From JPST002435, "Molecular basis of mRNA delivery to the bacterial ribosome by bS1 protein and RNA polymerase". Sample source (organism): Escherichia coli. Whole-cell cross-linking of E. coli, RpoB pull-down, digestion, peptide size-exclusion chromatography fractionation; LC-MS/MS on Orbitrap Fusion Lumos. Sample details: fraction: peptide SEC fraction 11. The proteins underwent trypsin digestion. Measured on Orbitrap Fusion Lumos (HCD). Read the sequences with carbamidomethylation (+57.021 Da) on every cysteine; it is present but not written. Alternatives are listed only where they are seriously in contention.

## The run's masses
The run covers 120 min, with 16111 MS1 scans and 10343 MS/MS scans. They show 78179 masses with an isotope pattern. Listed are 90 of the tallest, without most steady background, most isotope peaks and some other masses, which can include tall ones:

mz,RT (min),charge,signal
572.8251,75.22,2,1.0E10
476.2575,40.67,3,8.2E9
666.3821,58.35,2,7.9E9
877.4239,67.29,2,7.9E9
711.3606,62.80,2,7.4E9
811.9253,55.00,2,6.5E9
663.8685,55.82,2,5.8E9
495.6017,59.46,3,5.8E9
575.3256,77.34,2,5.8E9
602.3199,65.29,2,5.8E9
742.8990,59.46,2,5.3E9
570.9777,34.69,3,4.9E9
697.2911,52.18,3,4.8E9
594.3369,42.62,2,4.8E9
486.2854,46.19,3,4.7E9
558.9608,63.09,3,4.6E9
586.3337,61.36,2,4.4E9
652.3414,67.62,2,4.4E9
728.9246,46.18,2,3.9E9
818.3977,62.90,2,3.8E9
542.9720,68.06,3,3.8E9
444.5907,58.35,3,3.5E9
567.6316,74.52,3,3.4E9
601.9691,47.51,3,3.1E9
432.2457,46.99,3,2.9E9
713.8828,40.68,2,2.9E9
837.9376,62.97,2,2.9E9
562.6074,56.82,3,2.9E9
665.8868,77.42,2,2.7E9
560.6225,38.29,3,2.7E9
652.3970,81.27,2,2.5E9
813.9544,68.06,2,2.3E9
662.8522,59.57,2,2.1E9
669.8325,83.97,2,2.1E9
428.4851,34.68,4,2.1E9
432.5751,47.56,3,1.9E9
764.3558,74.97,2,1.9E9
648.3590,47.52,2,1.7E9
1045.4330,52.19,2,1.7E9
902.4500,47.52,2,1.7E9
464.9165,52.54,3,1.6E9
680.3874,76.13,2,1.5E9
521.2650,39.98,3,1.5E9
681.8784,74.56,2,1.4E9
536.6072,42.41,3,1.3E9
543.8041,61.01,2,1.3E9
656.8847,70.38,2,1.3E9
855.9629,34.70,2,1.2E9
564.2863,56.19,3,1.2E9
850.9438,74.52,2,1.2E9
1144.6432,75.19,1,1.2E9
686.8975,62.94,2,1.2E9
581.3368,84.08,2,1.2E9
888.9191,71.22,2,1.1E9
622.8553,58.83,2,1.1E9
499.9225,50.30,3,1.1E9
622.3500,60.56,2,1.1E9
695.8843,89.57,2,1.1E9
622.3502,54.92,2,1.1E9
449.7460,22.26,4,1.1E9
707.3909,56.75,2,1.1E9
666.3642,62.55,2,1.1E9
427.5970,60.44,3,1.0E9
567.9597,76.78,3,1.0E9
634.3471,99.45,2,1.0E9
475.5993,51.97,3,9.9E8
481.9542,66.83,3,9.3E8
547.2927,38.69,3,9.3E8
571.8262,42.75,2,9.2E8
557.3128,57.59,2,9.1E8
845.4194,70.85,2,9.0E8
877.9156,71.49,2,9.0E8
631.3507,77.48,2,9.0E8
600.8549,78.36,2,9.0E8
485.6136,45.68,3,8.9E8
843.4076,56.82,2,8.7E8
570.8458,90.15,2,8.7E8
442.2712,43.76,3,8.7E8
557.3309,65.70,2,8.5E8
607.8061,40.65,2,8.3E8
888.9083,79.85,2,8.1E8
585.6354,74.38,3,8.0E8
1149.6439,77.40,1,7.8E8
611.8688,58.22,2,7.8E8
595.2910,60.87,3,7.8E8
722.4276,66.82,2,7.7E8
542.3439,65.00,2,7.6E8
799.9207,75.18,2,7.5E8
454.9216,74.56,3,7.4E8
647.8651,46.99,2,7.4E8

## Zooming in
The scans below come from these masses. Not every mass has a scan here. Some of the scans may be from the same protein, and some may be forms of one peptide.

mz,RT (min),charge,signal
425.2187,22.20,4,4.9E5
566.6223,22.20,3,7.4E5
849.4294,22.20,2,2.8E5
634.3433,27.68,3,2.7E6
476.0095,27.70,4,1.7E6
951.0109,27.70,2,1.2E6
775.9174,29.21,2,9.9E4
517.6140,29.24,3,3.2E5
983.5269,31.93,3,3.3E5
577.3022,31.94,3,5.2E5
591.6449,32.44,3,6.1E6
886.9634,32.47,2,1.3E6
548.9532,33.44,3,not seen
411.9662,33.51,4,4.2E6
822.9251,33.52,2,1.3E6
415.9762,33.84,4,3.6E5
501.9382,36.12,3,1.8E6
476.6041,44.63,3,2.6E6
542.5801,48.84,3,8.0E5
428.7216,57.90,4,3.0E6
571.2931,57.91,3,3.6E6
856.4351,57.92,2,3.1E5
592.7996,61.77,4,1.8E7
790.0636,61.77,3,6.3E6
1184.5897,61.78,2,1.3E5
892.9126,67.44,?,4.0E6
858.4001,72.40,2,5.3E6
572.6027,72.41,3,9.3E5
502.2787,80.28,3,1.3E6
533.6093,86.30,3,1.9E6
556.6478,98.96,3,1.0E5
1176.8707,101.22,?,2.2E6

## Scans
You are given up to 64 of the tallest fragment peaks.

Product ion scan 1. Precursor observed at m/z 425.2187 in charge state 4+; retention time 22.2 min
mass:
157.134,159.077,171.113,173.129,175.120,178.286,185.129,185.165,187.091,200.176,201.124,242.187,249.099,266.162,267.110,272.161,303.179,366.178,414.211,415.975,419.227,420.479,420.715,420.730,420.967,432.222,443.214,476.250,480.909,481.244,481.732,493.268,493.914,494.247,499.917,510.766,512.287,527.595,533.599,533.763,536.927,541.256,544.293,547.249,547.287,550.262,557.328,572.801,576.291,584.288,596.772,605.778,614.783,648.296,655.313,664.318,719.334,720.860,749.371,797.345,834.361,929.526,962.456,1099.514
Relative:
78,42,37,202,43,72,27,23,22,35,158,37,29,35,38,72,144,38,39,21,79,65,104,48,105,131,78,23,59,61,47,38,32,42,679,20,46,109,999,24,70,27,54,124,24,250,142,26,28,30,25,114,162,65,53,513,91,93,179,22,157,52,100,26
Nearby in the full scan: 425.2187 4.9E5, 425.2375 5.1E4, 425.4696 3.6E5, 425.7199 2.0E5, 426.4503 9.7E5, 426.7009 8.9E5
Call: VTGIVEHKDATDEQR
Certainty: 99%
Source protein: Bifunctional protein GlmU (glmU, P0ACC8)
Interpreted peaks: 159.077 (internal TG) | 171.113 (internal GI) | 173.129 (a2) | 175.120 (y1) | 201.124 (b2) | 249.099 (internal EH-H2O) | 266.162 (internal HK) | 267.110 (internal EH) | 272.161 (internal TGI) | 303.179 (y2) | 366.178 (internal VEH) | 414.211 (y3-H2O) | 420.715 (p-H2O^4+) | 420.967 (p-H2O^4+ iso1) | 432.222 (y3) | 443.214 (y11^3+) | 480.909 (y12^3+) | 481.244 (y12^3+ iso1) | 481.732 (y8^2+) | 499.917 (y13^3+) | 533.599 (y14^3+) | 541.256 (y9-H2O^2+) | 547.249 (y4) | 550.262 (y9^2+) | 605.778 (y10-H2O^2+) | 614.783 (y10^2+) | 648.296 (y5) | 655.313 (y11-H2O^2+) | 664.318 (y11^2+) | 719.334 (y6) | 720.860 (y12^2+) | 749.371 (y13^2+) | 834.361 (y7) | 962.456 (y8) | 1099.514 (y9)

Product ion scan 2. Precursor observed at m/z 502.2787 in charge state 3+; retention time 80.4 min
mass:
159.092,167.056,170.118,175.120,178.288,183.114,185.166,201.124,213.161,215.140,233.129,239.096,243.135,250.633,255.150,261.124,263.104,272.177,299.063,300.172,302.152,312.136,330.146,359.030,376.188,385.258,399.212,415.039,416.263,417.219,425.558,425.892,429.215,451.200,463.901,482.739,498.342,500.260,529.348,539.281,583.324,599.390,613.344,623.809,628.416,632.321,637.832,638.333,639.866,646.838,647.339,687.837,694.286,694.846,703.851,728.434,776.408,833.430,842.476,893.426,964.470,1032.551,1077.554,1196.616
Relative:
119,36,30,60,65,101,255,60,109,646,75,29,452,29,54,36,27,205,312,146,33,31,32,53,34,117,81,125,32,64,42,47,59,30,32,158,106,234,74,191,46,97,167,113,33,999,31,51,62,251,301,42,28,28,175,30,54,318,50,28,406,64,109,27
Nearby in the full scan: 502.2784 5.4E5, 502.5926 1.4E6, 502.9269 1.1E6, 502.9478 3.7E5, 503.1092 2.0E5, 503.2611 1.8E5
Call: VIPYW[Trp->Kynurenin]NETILPR
Certainty: 75%
Source protein: 2,3-bisphosphoglycerate-dependent phosphoglycerate mutase (gpmA, P62709), if the peptide is right
Interpreted peaks: 159.092 (imm W) | 175.120 (y1) | 185.166 (a2) | 213.161 (b2) | 385.258 (y3) | 399.212 (y9^3+) | 451.200 (internal PYW[Trp->Kynurenin]) | 498.342 (y4) | 599.390 (y5) | 637.832 (y10-H2O^2+) | 646.838 (y10^2+) | 647.339 (y10^2+ iso1) | 694.286 (internal PYW[Trp->Kynurenin]NE) | 728.434 (y6) | 842.476 (y7) | 1032.551 (y8)

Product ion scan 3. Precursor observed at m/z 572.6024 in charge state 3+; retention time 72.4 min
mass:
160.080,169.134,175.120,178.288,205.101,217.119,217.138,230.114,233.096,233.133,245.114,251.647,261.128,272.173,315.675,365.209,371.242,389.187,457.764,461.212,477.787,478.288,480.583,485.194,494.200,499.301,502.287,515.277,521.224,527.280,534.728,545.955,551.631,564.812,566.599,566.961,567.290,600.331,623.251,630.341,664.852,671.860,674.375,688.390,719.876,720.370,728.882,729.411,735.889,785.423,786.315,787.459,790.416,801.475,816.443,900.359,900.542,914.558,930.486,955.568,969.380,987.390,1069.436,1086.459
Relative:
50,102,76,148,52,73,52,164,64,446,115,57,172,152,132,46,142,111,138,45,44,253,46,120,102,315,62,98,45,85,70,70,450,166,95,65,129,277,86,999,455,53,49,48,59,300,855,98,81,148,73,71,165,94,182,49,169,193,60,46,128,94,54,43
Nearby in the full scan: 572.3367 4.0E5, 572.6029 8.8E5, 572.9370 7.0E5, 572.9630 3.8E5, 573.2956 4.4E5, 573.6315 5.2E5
Call: MTEFNYNSVMQVPR
Certainty: 99%
Source protein: Large ribosomal subunit protein uL5 (rplE, P62401)
Interpreted peaks: 175.120 (y1) | 205.101 (a2) | 233.096 (b2) | 272.173 (y2) | 315.675 (y5^2+) | 365.209 (y6^2+) | 371.242 (y3) | 499.301 (y4) | 566.599 (p-H2O^3+) | 623.251 (b5) | 630.341 (y5) | 729.411 (y6) | 786.315 (b6) | 816.443 (y7) | 900.359 (b7) | 930.486 (y8) | 969.380 (b8-H2O) | 987.390 (b8) | 1069.436 (b9-NH3) | 1086.459 (b9)

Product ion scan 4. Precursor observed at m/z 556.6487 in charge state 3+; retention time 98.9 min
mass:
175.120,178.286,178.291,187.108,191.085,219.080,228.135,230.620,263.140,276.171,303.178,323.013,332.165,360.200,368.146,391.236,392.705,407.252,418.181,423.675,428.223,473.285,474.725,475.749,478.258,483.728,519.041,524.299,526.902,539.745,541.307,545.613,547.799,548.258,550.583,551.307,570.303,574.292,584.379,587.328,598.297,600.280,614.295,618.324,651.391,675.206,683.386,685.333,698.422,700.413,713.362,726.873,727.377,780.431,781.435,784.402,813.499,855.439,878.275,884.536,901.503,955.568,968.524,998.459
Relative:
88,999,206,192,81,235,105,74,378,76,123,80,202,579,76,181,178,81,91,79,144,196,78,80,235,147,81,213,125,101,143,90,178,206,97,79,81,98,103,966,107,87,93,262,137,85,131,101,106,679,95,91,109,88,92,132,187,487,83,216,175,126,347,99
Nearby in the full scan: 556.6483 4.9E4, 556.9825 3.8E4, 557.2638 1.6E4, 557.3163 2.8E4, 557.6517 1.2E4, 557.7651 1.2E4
Call: VADWQIAAILNIGQR
Certainty: 99%
Source protein: NADH-quinone oxidoreductase subunit G (nuoG, Q8XCX2)
Interpreted peaks: 175.120 (y1) | 303.178 (y2) | 360.200 (y3) | 407.252 (y7^2+) | 473.285 (y4) | 570.303 (y5-NH3) | 587.328 (y5) | 600.280 (b5) | 683.386 (y6-NH3) | 700.413 (y6) | 713.362 (b6) | 784.402 (b7) | 813.499 (y7) | 855.439 (b8) | 884.536 (y8) | 955.568 (y9) | 968.524 (b9)

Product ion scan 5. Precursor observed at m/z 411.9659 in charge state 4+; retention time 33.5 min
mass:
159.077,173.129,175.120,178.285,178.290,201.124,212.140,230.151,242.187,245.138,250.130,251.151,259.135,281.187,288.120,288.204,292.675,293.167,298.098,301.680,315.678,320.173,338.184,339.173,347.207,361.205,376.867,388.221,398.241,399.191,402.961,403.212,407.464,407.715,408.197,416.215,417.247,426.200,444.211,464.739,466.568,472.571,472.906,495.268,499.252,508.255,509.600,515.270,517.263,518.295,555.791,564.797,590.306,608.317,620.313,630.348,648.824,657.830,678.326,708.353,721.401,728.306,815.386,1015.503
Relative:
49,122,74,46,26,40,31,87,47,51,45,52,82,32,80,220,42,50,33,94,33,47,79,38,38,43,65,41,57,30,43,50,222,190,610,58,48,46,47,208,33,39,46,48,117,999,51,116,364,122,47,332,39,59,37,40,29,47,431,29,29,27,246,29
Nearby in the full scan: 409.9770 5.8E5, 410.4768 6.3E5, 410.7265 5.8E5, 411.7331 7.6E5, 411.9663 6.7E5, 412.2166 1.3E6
Call: TKTGELSIHCTELR
Certainty: 99%
Source protein: Lysine--tRNA ligase (lysS, Q8XD57)
Interpreted peaks: 159.077 (internal TG) | 173.129 (internal LS-CO) | 175.120 (y1) | 201.124 (internal LS) | 212.140 (b2-H2O) | 230.151 (b2) | 250.130 (b5-H2O^2+) | 251.151 (internal IH) | 259.135 (b5^2+) | 288.120 (internal TGE) | 288.204 (y2) | 298.098 (internal HC) | 315.678 (b6^2+) | 320.173 (internal SIH-H2O) | 338.184 (internal SIH) | 339.173 (y8^3+) | 376.867 (y9^3+) | 388.221 (b4) | 399.191 (y6-H2O^2+) | 407.464 (p-H2O^4+) | 407.715 (p-H2O^4+ iso1) | 408.197 (y6^2+) | 416.215 (internal KTGE) | 417.247 (y3) | 464.739 (y7^2+) | 472.571 (y12^3+) | 472.906 (y12^3+ iso1) | 499.252 (b5-H2O) | 508.255 (y8^2+) | 515.270 (y13^3+) | 517.263 (b5) | 518.295 (y4) | 555.791 (y9-H2O^2+) | 564.797 (y9^2+) | 620.313 (y10-H2O^2+) | 630.348 (b6) | 648.824 (y11-H2O^2+) | 657.830 (y11^2+) | 678.326 (y5) | 708.353 (y12^2+) | 815.386 (y6) | 1015.503 (y8)

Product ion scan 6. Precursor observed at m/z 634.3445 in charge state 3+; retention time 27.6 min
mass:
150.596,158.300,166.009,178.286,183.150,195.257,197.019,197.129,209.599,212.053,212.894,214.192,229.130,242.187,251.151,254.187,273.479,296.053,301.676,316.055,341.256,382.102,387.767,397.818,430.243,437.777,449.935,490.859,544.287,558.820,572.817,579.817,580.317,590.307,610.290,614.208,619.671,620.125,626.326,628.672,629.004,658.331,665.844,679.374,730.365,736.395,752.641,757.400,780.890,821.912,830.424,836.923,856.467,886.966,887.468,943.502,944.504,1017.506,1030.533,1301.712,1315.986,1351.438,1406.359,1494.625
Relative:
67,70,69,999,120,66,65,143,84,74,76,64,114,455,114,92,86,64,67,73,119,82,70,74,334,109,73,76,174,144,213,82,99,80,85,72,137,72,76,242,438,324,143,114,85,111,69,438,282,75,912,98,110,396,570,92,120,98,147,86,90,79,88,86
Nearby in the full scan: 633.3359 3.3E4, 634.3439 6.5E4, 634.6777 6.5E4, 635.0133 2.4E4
Call: KIVTEGDKSSVVNNPTGR
Certainty: 99%
Source protein: Stationary-phase-induced ribosome-associated protein (sra, P68193)
Interpreted peaks: 214.192 (a2) | 242.187 (b2) | 341.256 (b3) | 430.243 (y4) | 544.287 (y5) | 572.817 (b11^2+) | 579.817 (y11^2+) | 580.317 (y11^2+ iso1) | 628.672 (p-NH3^3+) | 629.004 (p-NH3^3+ iso1) | 658.331 (y6) | 665.844 (y13^2+) | 679.374 (b13^2+) | 730.365 (y14^2+) | 736.395 (b14^2+) | 757.400 (y7) | 780.890 (y15^2+) | 821.912 (y16-NH3^2+) | 830.424 (y16^2+) | 856.467 (y8) | 886.966 (y17^2+) | 887.468 (y17^2+ iso1) | 943.502 (y9) | 1030.533 (y10)

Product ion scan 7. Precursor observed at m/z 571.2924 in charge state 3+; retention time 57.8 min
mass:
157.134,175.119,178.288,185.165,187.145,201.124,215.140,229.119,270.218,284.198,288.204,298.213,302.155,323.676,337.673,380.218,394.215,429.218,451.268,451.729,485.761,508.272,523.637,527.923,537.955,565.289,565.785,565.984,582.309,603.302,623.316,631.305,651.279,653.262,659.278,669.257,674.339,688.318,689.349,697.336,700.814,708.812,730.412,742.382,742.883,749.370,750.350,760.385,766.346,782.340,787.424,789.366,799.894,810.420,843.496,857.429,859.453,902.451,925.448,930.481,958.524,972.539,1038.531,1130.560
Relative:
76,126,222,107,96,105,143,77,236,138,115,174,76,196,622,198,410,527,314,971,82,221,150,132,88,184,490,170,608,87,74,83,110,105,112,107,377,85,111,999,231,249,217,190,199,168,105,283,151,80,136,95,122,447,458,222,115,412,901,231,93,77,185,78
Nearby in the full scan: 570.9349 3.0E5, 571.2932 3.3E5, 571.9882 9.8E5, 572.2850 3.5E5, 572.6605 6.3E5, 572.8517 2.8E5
Call: ITHHNALDLDMYLR
Certainty: 99%
Source protein: Lysine--tRNA ligase (lysS, Q8XD57) (or a close relative)
Interpreted peaks: 175.119 (y1) | 187.145 (a2) | 201.124 (internal LD-CO) | 215.140 (b2) | 229.119 (internal LD) | 288.204 (y2) | 302.155 (b5^2+) | 337.673 (b6^2+) | 394.215 (b7^2+) | 451.268 (y3) | 451.729 (b8^2+) | 508.272 (b9^2+) | 565.289 (p-H2O^3+) | 565.785 (b10^2+) | 582.309 (y4) | 603.302 (b5) | 631.305 (b11^2+) | 674.339 (b6) | 697.336 (y5) | 749.370 (y12^2+) | 787.424 (b7) | 799.894 (y13^2+) | 810.420 (y6) | 902.451 (b8) | 925.448 (y7) | 1038.531 (y8) | 1130.560 (b10)

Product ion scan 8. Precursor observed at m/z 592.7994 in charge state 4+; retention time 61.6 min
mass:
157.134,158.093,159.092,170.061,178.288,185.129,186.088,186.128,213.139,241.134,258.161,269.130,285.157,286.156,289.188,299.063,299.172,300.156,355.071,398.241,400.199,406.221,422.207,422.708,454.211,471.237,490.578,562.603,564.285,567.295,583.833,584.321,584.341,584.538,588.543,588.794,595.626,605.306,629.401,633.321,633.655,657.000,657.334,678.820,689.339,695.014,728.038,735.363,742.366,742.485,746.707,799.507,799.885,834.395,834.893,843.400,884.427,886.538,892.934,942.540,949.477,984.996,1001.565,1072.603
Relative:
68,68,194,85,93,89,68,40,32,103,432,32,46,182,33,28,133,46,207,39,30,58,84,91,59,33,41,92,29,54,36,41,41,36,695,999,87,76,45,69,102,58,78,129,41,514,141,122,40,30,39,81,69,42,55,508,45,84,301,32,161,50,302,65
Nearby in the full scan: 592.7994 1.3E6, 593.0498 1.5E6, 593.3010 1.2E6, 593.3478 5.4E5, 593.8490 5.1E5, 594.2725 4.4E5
Call: WVNALVSELNDKEQHGSQWK
Certainty: 99%
Source protein: DNA gyrase subunit B (gyrB, P0AES7)
Interpreted peaks: 157.134 (internal AL-CO) | 158.093 (internal NA-CO) | 159.092 (imm W) | 185.129 (internal AL) | 186.088 (internal NA) | 258.161 (a2) | 285.157 (internal VNA) | 286.156 (b2) | 299.172 (internal NAL) | 398.241 (internal VNAL) | 400.199 (b3) | 454.211 (b4-NH3) | 471.237 (b4) | 490.578 (y12^3+) | 562.603 (y14^3+) | 564.285 (y9^2+) | 567.295 (b5-NH3) | 584.321 (b5) | 588.543 (p-NH3^4+) | 588.794 (p-NH3^4+ iso1) | 595.626 (y15^3+) | 605.306 (y5) | 633.321 (y16^3+) | 633.655 (y16^3+ iso1) | 657.000 (y17^3+) | 657.334 (y17^3+ iso1) | 678.820 (y11^2+) | 695.014 (y18^3+) | 728.038 (y19^3+) | 735.363 (y12^2+) | 742.366 (y6) | 799.885 (y13^2+) | 834.395 (y14-H2O^2+) | 834.893 (y14-NH3^2+) | 843.400 (y14^2+) | 884.427 (y15-NH3^2+) | 892.934 (y15^2+) | 949.477 (y16^2+) | 984.996 (y17^2+)

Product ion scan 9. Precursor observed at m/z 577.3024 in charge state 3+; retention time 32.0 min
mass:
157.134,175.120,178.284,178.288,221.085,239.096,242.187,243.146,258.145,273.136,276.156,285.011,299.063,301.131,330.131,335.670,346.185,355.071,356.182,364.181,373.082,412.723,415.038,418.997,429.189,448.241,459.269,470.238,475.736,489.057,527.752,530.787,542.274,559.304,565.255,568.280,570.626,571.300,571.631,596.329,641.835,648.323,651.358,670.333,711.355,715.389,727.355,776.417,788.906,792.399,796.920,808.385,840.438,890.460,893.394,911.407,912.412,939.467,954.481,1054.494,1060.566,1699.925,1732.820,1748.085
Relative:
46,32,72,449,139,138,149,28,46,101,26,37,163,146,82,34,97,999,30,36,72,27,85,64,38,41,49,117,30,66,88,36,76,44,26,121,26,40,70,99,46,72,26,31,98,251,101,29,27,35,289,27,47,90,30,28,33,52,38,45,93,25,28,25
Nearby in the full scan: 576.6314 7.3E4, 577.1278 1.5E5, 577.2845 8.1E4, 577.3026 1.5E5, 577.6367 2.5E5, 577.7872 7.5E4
Call: HYGALQGLNKAETAEK
Certainty: 99%
Source protein: 2,3-bisphosphoglycerate-dependent phosphoglycerate mutase (gpmA, P62709)
Interpreted peaks: 258.145 (y2-H2O) | 273.136 (a2) | 276.156 (y2) | 301.131 (b2) | 335.670 (b6^2+) | 364.181 (b7^2+) | 429.189 (b4) | 448.241 (y4) | 530.787 (y10^2+) | 542.274 (b5) | 571.300 (p-H2O^3+) | 571.631 (p-NH3^3+) | 641.835 (b12^2+) | 648.323 (y6) | 651.358 (y12^2+) | 670.333 (b6) | 715.389 (y14^2+) | 727.355 (b7) | 776.417 (y7) | 792.399 (b15^2+) | 796.920 (y15^2+) | 840.438 (b8) | 890.460 (y8) | 954.481 (b9) | 1060.566 (y10)

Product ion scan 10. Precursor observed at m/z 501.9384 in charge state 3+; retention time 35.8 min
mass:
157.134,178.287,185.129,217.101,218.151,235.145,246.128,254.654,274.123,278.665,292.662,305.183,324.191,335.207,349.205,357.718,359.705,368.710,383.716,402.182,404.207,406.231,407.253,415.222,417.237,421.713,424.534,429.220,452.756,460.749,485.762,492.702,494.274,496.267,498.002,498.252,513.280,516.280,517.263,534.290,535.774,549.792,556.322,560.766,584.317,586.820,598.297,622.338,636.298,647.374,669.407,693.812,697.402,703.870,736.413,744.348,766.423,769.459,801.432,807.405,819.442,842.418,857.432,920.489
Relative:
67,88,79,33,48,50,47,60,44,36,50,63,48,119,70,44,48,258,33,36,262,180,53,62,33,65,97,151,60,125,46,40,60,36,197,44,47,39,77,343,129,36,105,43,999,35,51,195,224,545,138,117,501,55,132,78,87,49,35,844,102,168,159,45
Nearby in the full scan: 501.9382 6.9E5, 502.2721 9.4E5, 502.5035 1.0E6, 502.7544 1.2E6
Call: LRGEGAICLQTSAK
Certainty: 99%
Source protein: Protein YdhQ (ydhQ, P77552)
Interpreted peaks: 157.134 (internal AI-CO) | 185.129 (internal AI) | 218.151 (y2) | 246.128 (internal IC-CO) | 274.123 (internal IC) | 292.662 (b6^2+) | 305.183 (y3) | 324.191 (y6^2+) | 349.205 (b7^2+) | 402.182 (internal CLQ) | 404.207 (y7^2+) | 406.231 (y4) | 429.220 (b8^2+) | 460.749 (y8^2+) | 485.762 (b9^2+) | 496.267 (y9^2+) | 513.280 (b5) | 516.280 (y5-H2O) | 517.263 (y5-NH3) | 534.290 (y5) | 549.792 (b10^2+) | 556.322 (a6) | 584.317 (b6) | 647.374 (y6) | 669.407 (a7) | 697.402 (b7) | 807.405 (y7) | 857.432 (b8) | 920.489 (y8)

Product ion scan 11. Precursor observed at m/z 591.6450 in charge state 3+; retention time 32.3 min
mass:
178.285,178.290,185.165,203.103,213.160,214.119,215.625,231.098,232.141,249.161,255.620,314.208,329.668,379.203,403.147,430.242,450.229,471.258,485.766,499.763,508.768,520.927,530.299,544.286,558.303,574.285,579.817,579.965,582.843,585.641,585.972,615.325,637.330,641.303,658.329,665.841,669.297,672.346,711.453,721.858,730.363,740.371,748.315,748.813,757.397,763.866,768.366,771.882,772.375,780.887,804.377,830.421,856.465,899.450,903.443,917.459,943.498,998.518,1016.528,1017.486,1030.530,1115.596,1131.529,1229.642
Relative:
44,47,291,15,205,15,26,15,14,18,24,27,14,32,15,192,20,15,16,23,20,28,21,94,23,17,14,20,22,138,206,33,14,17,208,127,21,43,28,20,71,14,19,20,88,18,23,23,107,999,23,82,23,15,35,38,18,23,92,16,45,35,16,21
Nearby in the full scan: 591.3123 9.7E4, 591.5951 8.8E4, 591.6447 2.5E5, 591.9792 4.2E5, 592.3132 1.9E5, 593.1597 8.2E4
Relative to scan 6, this peptide measures about 128.10 Da lighter. Shared peaks include scan 6's y7, y8, y9, y10, y11^2+, y13^2+, y14^2+ and y15^2+. Moved by the same mass, divided by the ion's charge: scan 6's b3 to 213.160 (b2 here), b11^2+ to 508.768 (b10^2+ here), b13^2+ to 615.325 (b12^2+ here), b14^2+ to 672.346 (b13^2+ here).
Call: IVTEGDKSSVVNNPTGR
Certainty: 99%
Source protein: Stationary-phase-induced ribosome-associated protein (sra, P68193)
Interpreted peaks: 185.165 (a2) | 203.103 (internal TE-CO) | 213.160 (b2) | 214.119 (internal VN) | 215.625 (y4^2+) | 231.098 (internal TE) | 232.141 (y2) | 314.208 (b3) | 329.668 (y6^2+) | 379.203 (y7^2+) | 403.147 (internal TEGD) | 430.242 (y4) | 450.229 (b9-H2O^2+) | 499.763 (b10-H2O^2+) | 508.768 (b10^2+) | 520.927 (y15^3+) | 544.286 (y5) | 558.303 (b11^2+) | 579.817 (y11^2+) | 585.641 (p-H2O^3+) | 585.972 (p-NH3^3+) | 615.325 (b12^2+) | 637.330 (y12^2+) | 641.303 (y6-NH3) | 658.329 (y6) | 665.841 (y13^2+) | 672.346 (b13^2+) | 730.363 (y14^2+) | 740.371 (y7-NH3) | 757.397 (y7) | 771.882 (y15-H2O^2+) | 772.375 (y15-NH3^2+) | 780.887 (y15^2+) | 830.421 (b8) | 856.465 (y8) | 899.450 (b9-H2O) | 917.459 (b9) | 943.498 (y9) | 998.518 (b10-H2O) | 1016.528 (b10) | 1030.530 (y10) | 1115.596 (b11) | 1229.642 (b12)

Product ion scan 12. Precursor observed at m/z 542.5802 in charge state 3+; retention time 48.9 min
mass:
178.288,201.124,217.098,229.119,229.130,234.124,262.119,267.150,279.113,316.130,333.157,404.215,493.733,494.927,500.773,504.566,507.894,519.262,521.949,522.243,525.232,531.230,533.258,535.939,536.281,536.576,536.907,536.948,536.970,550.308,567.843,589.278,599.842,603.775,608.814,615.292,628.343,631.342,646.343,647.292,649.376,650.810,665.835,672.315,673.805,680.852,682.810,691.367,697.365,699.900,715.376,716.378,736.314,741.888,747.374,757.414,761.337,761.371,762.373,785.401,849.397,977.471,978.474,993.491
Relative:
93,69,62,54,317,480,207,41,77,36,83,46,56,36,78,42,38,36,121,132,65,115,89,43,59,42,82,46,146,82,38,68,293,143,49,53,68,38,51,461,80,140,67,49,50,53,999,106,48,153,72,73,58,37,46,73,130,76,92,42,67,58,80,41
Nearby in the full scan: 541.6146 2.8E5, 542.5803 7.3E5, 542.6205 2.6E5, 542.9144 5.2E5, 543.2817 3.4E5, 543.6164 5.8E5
Call: NFASYGHLM[Oxidation]GEMPR
Certainty: 95%
Source protein: Selenide, water dikinase (selD, P66794)
Interpreted peaks: 234.124 (a2) | 262.119 (b2) | 316.130 (b3-NH3) | 333.157 (b3) | 493.733 (y8^2+) | 504.566 (y13^3+) | 522.243 (y9^2+) | 536.576 (p-H2O^3+) | 536.907 (p-NH3^3+) | 589.278 (y5) | 603.775 (y10^2+) | 615.292 (y11-CH4SO^2+) | 647.292 (y11^2+) | 650.810 (y12-CH4SO^2+) | 672.315 (y6-CH4SO) | 673.805 (y12-H2O^2+) | 682.810 (y12^2+) | 736.314 (y6) | 785.401 (y7-CH4SO) | 849.397 (y7)

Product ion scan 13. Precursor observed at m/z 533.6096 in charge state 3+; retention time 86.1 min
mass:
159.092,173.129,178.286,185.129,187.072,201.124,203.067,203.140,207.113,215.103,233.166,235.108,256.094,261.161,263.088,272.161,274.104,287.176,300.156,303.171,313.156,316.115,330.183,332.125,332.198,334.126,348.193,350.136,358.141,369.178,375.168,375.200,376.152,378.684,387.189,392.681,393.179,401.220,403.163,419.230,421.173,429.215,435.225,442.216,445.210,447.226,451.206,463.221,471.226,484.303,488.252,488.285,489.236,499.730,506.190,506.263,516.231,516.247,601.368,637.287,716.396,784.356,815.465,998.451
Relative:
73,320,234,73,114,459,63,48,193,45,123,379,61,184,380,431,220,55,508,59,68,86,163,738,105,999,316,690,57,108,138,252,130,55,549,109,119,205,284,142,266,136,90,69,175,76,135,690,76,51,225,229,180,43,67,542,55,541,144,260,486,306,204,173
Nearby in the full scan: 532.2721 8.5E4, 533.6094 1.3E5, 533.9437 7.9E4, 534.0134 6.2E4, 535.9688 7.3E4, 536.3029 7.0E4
Call: HNAGAWFVDLLAER
Certainty: 99%
Source protein: Peptidyl-tRNA hydrolase (pth, P0A7D3)
Interpreted peaks: 159.092 (imm W) | 375.200 (y3) | 392.681 (b7^2+) | 442.216 (b8^2+) | 451.206 (b5) | 488.285 (y4) | 499.730 (b9^2+) | 601.368 (y5) | 637.287 (b6) | 716.396 (y6) | 784.356 (b7) | 815.465 (y7) | 998.451 (b9)

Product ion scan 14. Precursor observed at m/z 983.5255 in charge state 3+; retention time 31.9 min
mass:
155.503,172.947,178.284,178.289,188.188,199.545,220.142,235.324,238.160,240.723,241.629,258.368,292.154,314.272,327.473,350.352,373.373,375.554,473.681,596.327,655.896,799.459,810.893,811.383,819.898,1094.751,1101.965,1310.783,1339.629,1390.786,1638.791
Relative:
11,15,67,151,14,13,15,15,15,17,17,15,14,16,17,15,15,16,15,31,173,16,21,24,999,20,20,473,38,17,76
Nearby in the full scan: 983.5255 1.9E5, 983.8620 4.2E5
Call: SIRNPQLYPLKPCKGTASM[Oxidation]TLGCLVK
Certainty: 60%
Interpreted peaks: 655.896 (b11^2+) | 810.893 (y15-H2O^2+) | 811.383 (y15-NH3^2+) | 819.898 (y15^2+) | 1310.783 (b11) | 1390.786 (b12-NH3) | 1638.791 (y15)

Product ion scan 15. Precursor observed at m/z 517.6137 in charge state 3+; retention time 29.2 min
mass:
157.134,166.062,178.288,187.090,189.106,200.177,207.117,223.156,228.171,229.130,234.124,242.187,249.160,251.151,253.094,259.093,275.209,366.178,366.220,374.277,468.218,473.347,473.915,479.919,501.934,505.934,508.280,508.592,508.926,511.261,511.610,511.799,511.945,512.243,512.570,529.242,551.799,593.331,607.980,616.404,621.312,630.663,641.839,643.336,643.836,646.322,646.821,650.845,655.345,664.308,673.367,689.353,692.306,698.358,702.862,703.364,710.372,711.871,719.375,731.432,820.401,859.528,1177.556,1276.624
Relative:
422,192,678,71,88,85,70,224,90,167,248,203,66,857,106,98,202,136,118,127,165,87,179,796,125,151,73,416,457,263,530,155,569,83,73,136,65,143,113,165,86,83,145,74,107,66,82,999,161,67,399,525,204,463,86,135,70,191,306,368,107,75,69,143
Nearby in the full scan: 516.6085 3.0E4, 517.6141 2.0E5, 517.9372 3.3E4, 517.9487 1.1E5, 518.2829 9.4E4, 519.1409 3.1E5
Call: LHDYYKDE[Methyl]VVKK
Certainty: 90%
Source protein: Large ribosomal subunit protein uL5 (rplE, P62401)
Interpreted peaks: 200.177 (internal VK-CO) | 223.156 (a2) | 228.171 (internal VK) | 251.151 (b2) | 253.094 (internal HD) | 259.093 (internal DE[Methyl]) | 275.209 (y2) | 366.178 (b3) | 366.220 (y6^2+) | 374.277 (y3) | 468.218 (b7^2+) | 473.347 (y4) | 479.919 (y11^3+) | 511.610 (p-H2O^3+) | 511.799 (y8^2+) | 511.945 (p-H2O^3+ iso1) | 529.242 (b4) | 593.331 (y9^2+) | 616.404 (y5) | 641.839 (y10-H2O^2+) | 650.845 (y10^2+) | 664.308 (a5) | 692.306 (b5) | 702.862 (b11^2+) | 703.364 (b11^2+ iso1) | 710.372 (y11-H2O^2+) | 719.375 (y11^2+) | 731.432 (y6) | 820.401 (b6) | 859.528 (y7) | 1177.556 (b9) | 1276.624 (b10)

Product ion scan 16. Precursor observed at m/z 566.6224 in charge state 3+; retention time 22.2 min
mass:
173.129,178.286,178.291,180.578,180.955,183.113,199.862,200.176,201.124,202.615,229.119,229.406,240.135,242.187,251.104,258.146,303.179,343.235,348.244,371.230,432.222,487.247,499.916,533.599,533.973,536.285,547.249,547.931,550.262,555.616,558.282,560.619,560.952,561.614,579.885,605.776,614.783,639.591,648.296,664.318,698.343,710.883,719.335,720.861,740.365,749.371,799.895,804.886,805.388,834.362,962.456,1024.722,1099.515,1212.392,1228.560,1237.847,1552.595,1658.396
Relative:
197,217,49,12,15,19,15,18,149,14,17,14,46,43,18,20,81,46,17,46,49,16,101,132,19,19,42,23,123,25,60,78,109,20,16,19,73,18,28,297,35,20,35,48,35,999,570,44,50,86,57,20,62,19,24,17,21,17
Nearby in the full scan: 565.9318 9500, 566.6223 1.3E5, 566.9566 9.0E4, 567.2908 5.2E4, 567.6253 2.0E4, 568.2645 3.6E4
The same neutral mass as scan 1, at another charge and at about the same time. Shared peaks include scan 1's y9, y9^2+, y10^2+, y11^2+, y12^2+, y13^2+, y13^3+ and y14^3+.
Call: VTGIVEHKDATDEQR
Certainty: 99%
Source protein: Bifunctional protein GlmU (glmU, P0ACC8)
Interpreted peaks: 173.129 (a2) | 183.113 (b2-H2O) | 201.124 (b2) | 229.119 (internal VE) | 240.135 (b3-H2O) | 258.146 (b3) | 303.179 (y2) | 343.235 (a4) | 371.230 (b4) | 432.222 (y3) | 499.916 (y13^3+) | 533.599 (y14^3+) | 547.249 (y4) | 550.262 (y9^2+) | 560.619 (p-H2O^3+) | 560.952 (p-H2O^3+ iso1) | 605.776 (y10-H2O^2+) | 614.783 (y10^2+) | 648.296 (y5) | 664.318 (y11^2+) | 698.343 (b13^2+) | 719.335 (y6) | 720.861 (y12^2+) | 740.365 (y13-H2O^2+) | 749.371 (y13^2+) | 799.895 (y14^2+) | 834.362 (y7) | 962.456 (y8) | 1099.515 (y9) | 1228.560 (y10)

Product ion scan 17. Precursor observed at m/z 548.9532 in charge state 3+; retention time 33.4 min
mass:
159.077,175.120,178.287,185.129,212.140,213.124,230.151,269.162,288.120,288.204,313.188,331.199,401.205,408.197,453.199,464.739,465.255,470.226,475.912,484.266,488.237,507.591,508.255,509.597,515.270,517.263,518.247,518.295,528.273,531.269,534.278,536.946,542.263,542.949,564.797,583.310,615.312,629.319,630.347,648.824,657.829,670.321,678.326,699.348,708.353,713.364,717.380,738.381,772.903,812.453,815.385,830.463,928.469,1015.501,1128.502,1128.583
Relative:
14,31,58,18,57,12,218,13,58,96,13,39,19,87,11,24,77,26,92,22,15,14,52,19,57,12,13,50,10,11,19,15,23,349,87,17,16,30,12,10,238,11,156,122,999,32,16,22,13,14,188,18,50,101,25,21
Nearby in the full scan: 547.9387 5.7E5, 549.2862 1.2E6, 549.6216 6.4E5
The same neutral mass as scan 5, in a different charge state and at about the same time. The peaks in common include scan 5's y6^2+, y7^2+, y8, y8^2+, y9^2+, y11^2+, y12^2+ and y13^3+.
Call: TKTGELSIHCTELR
Certainty: 99%
Source protein: Lysine--tRNA ligase (lysS, Q8XD57)
Interpreted peaks: 159.077 (internal TG) | 175.120 (y1) | 212.140 (b2-H2O) | 213.124 (b2-NH3) | 230.151 (b2) | 288.120 (internal TGE) | 288.204 (y2) | 313.188 (b3-H2O) | 331.199 (b3) | 401.205 (internal TGEL) | 408.197 (y6^2+) | 464.739 (y7^2+) | 484.266 (b9^2+) | 508.255 (y8^2+) | 515.270 (y13^3+) | 517.263 (b5) | 518.295 (y4) | 542.949 (p-H2O^3+) | 564.797 (y9^2+) | 629.319 (y10^2+) | 630.347 (b6) | 648.824 (y11-H2O^2+) | 657.829 (y11^2+) | 670.321 (b12-H2O^2+) | 678.326 (y5) | 699.348 (y12-H2O^2+) | 708.353 (y12^2+) | 717.380 (b7) | 812.453 (b8-H2O) | 815.385 (y6) | 830.463 (b8) | 928.469 (y7) | 1015.501 (y8) | 1128.583 (y9)

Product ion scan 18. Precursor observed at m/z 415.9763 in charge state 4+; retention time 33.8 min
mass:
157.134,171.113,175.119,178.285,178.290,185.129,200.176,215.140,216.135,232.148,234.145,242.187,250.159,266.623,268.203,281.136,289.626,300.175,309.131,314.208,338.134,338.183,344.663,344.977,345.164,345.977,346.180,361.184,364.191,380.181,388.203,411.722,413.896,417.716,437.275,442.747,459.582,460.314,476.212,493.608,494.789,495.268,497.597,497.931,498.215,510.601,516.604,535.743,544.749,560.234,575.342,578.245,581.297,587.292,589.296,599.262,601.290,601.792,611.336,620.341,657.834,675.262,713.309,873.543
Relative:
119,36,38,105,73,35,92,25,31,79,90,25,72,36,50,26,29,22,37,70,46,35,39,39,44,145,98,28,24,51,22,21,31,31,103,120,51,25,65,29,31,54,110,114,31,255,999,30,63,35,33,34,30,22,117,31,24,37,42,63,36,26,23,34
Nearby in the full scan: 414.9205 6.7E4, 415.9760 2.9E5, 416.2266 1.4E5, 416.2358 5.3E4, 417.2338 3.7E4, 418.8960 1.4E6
Call: LGGGHGGHN[Deamidated]GLKDIISK
Certainty: 98%
Source protein: Peptidyl-tRNA hydrolase (pth, P0A7D3)
Interpreted peaks: 171.113 (b2) | 216.135 (y2-H2O) | 234.145 (y2) | 309.131 (internal GGGH) | 314.208 (internal IIS) | 411.722 (p-NH3^4+) | 413.896 (y12^3+) | 437.275 (y8^2+) | 459.582 (y13^3+) | 460.314 (y4) | 494.789 (y9^2+) | 497.597 (y15^3+) | 497.931 (y15^3+ iso1) | 516.604 (y16^3+) | 575.342 (y5) | 601.290 (b13^2+) | 611.336 (y12-H2O^2+) | 620.341 (y12^2+) | 657.834 (b14^2+) | 873.543 (y8)

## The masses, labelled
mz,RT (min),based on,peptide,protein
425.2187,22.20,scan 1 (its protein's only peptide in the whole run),VTGIVEHKDATDEQR,glmU (rests on one peptide)
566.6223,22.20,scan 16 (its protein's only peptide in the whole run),VTGIVEHKDATDEQR,glmU (rests on one peptide)
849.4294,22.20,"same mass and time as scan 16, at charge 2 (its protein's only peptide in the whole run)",VTGIVEHKDATDEQR,glmU (rests on one peptide)
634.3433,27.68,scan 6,KIVTEGDKSSVVNNPTGR,sra
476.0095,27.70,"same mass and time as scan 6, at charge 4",KIVTEGDKSSVVNNPTGR,sra
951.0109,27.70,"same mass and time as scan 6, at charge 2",KIVTEGDKSSVVNNPTGR,sra
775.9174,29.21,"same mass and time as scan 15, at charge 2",LHDYYKDE[Methyl]VVKK,rplE
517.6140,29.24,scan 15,LHDYYKDE[Methyl]VVKK,rplE
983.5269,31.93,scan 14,SIRNPQLYPLKPCKGTASM[Oxidation]TLGCLVK (uncertain),-
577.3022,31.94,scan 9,HYGALQGLNKAETAEK,gpmA
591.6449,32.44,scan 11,IVTEGDKSSVVNNPTGR,sra
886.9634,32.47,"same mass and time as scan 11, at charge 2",IVTEGDKSSVVNNPTGR,sra
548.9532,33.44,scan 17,TKTGELSIHCTELR,lysS
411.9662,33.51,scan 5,TKTGELSIHCTELR,lysS
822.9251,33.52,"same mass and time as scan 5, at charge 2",TKTGELSIHCTELR,lysS
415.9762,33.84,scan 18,LGGGHGGHN[Deamidated]GLKDIISK,pth
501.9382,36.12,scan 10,LRGEGAICLQTSAK,ydhQ
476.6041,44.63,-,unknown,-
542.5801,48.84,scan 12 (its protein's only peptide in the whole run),NFASYGHLM[Oxidation]GEMPR,selD (rests on one peptide)
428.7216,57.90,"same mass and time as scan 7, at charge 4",ITHHNALDLDMYLR,lysS (or a close relative)
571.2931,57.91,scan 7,ITHHNALDLDMYLR,lysS (or a close relative)
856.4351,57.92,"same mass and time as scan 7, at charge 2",ITHHNALDLDMYLR,lysS (or a close relative)
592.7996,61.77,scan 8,WVNALVSELNDKEQHGSQWK,gyrB
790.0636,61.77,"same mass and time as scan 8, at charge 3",WVNALVSELNDKEQHGSQWK,gyrB
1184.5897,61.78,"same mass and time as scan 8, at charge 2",WVNALVSELNDKEQHGSQWK,gyrB
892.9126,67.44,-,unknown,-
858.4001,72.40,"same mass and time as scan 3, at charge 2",MTEFNYNSVMQVPR,rplE
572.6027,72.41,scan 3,MTEFNYNSVMQVPR,rplE
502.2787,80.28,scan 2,VIPYW[Trp->Kynurenin]NETILPR (uncertain),"gpmA, if the peptide is right"
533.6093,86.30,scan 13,HNAGAWFVDLLAER,pth
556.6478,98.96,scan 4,VADWQIAAILNIGQR,nuoG
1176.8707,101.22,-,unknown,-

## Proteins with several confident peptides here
- Scans 3 and 15: 2 peptides of Large ribosomal subunit protein uL5 (rplE, P62401). These scans cover residues 4-15 and 17-30 of its 179 residues.
- Scans 5, 7 and 17: 2 peptides of Lysine--tRNA ligase (lysS, Q8XD57). These scans cover residues 131-144 and 224-237 of its 505 residues. 1 of the peptides could also come from a close relative.
- Scans 6 and 11: 2 peptides of Stationary-phase-induced ribosome-associated protein (sra, P68193). These scans cover residues 22-39 of its 45 residues.
- Scans 13 and 18: 2 peptides of Peptidyl-tRNA hydrolase (pth, P0A7D3). These scans cover residues 21-34 and 107-123 of its 194 residues.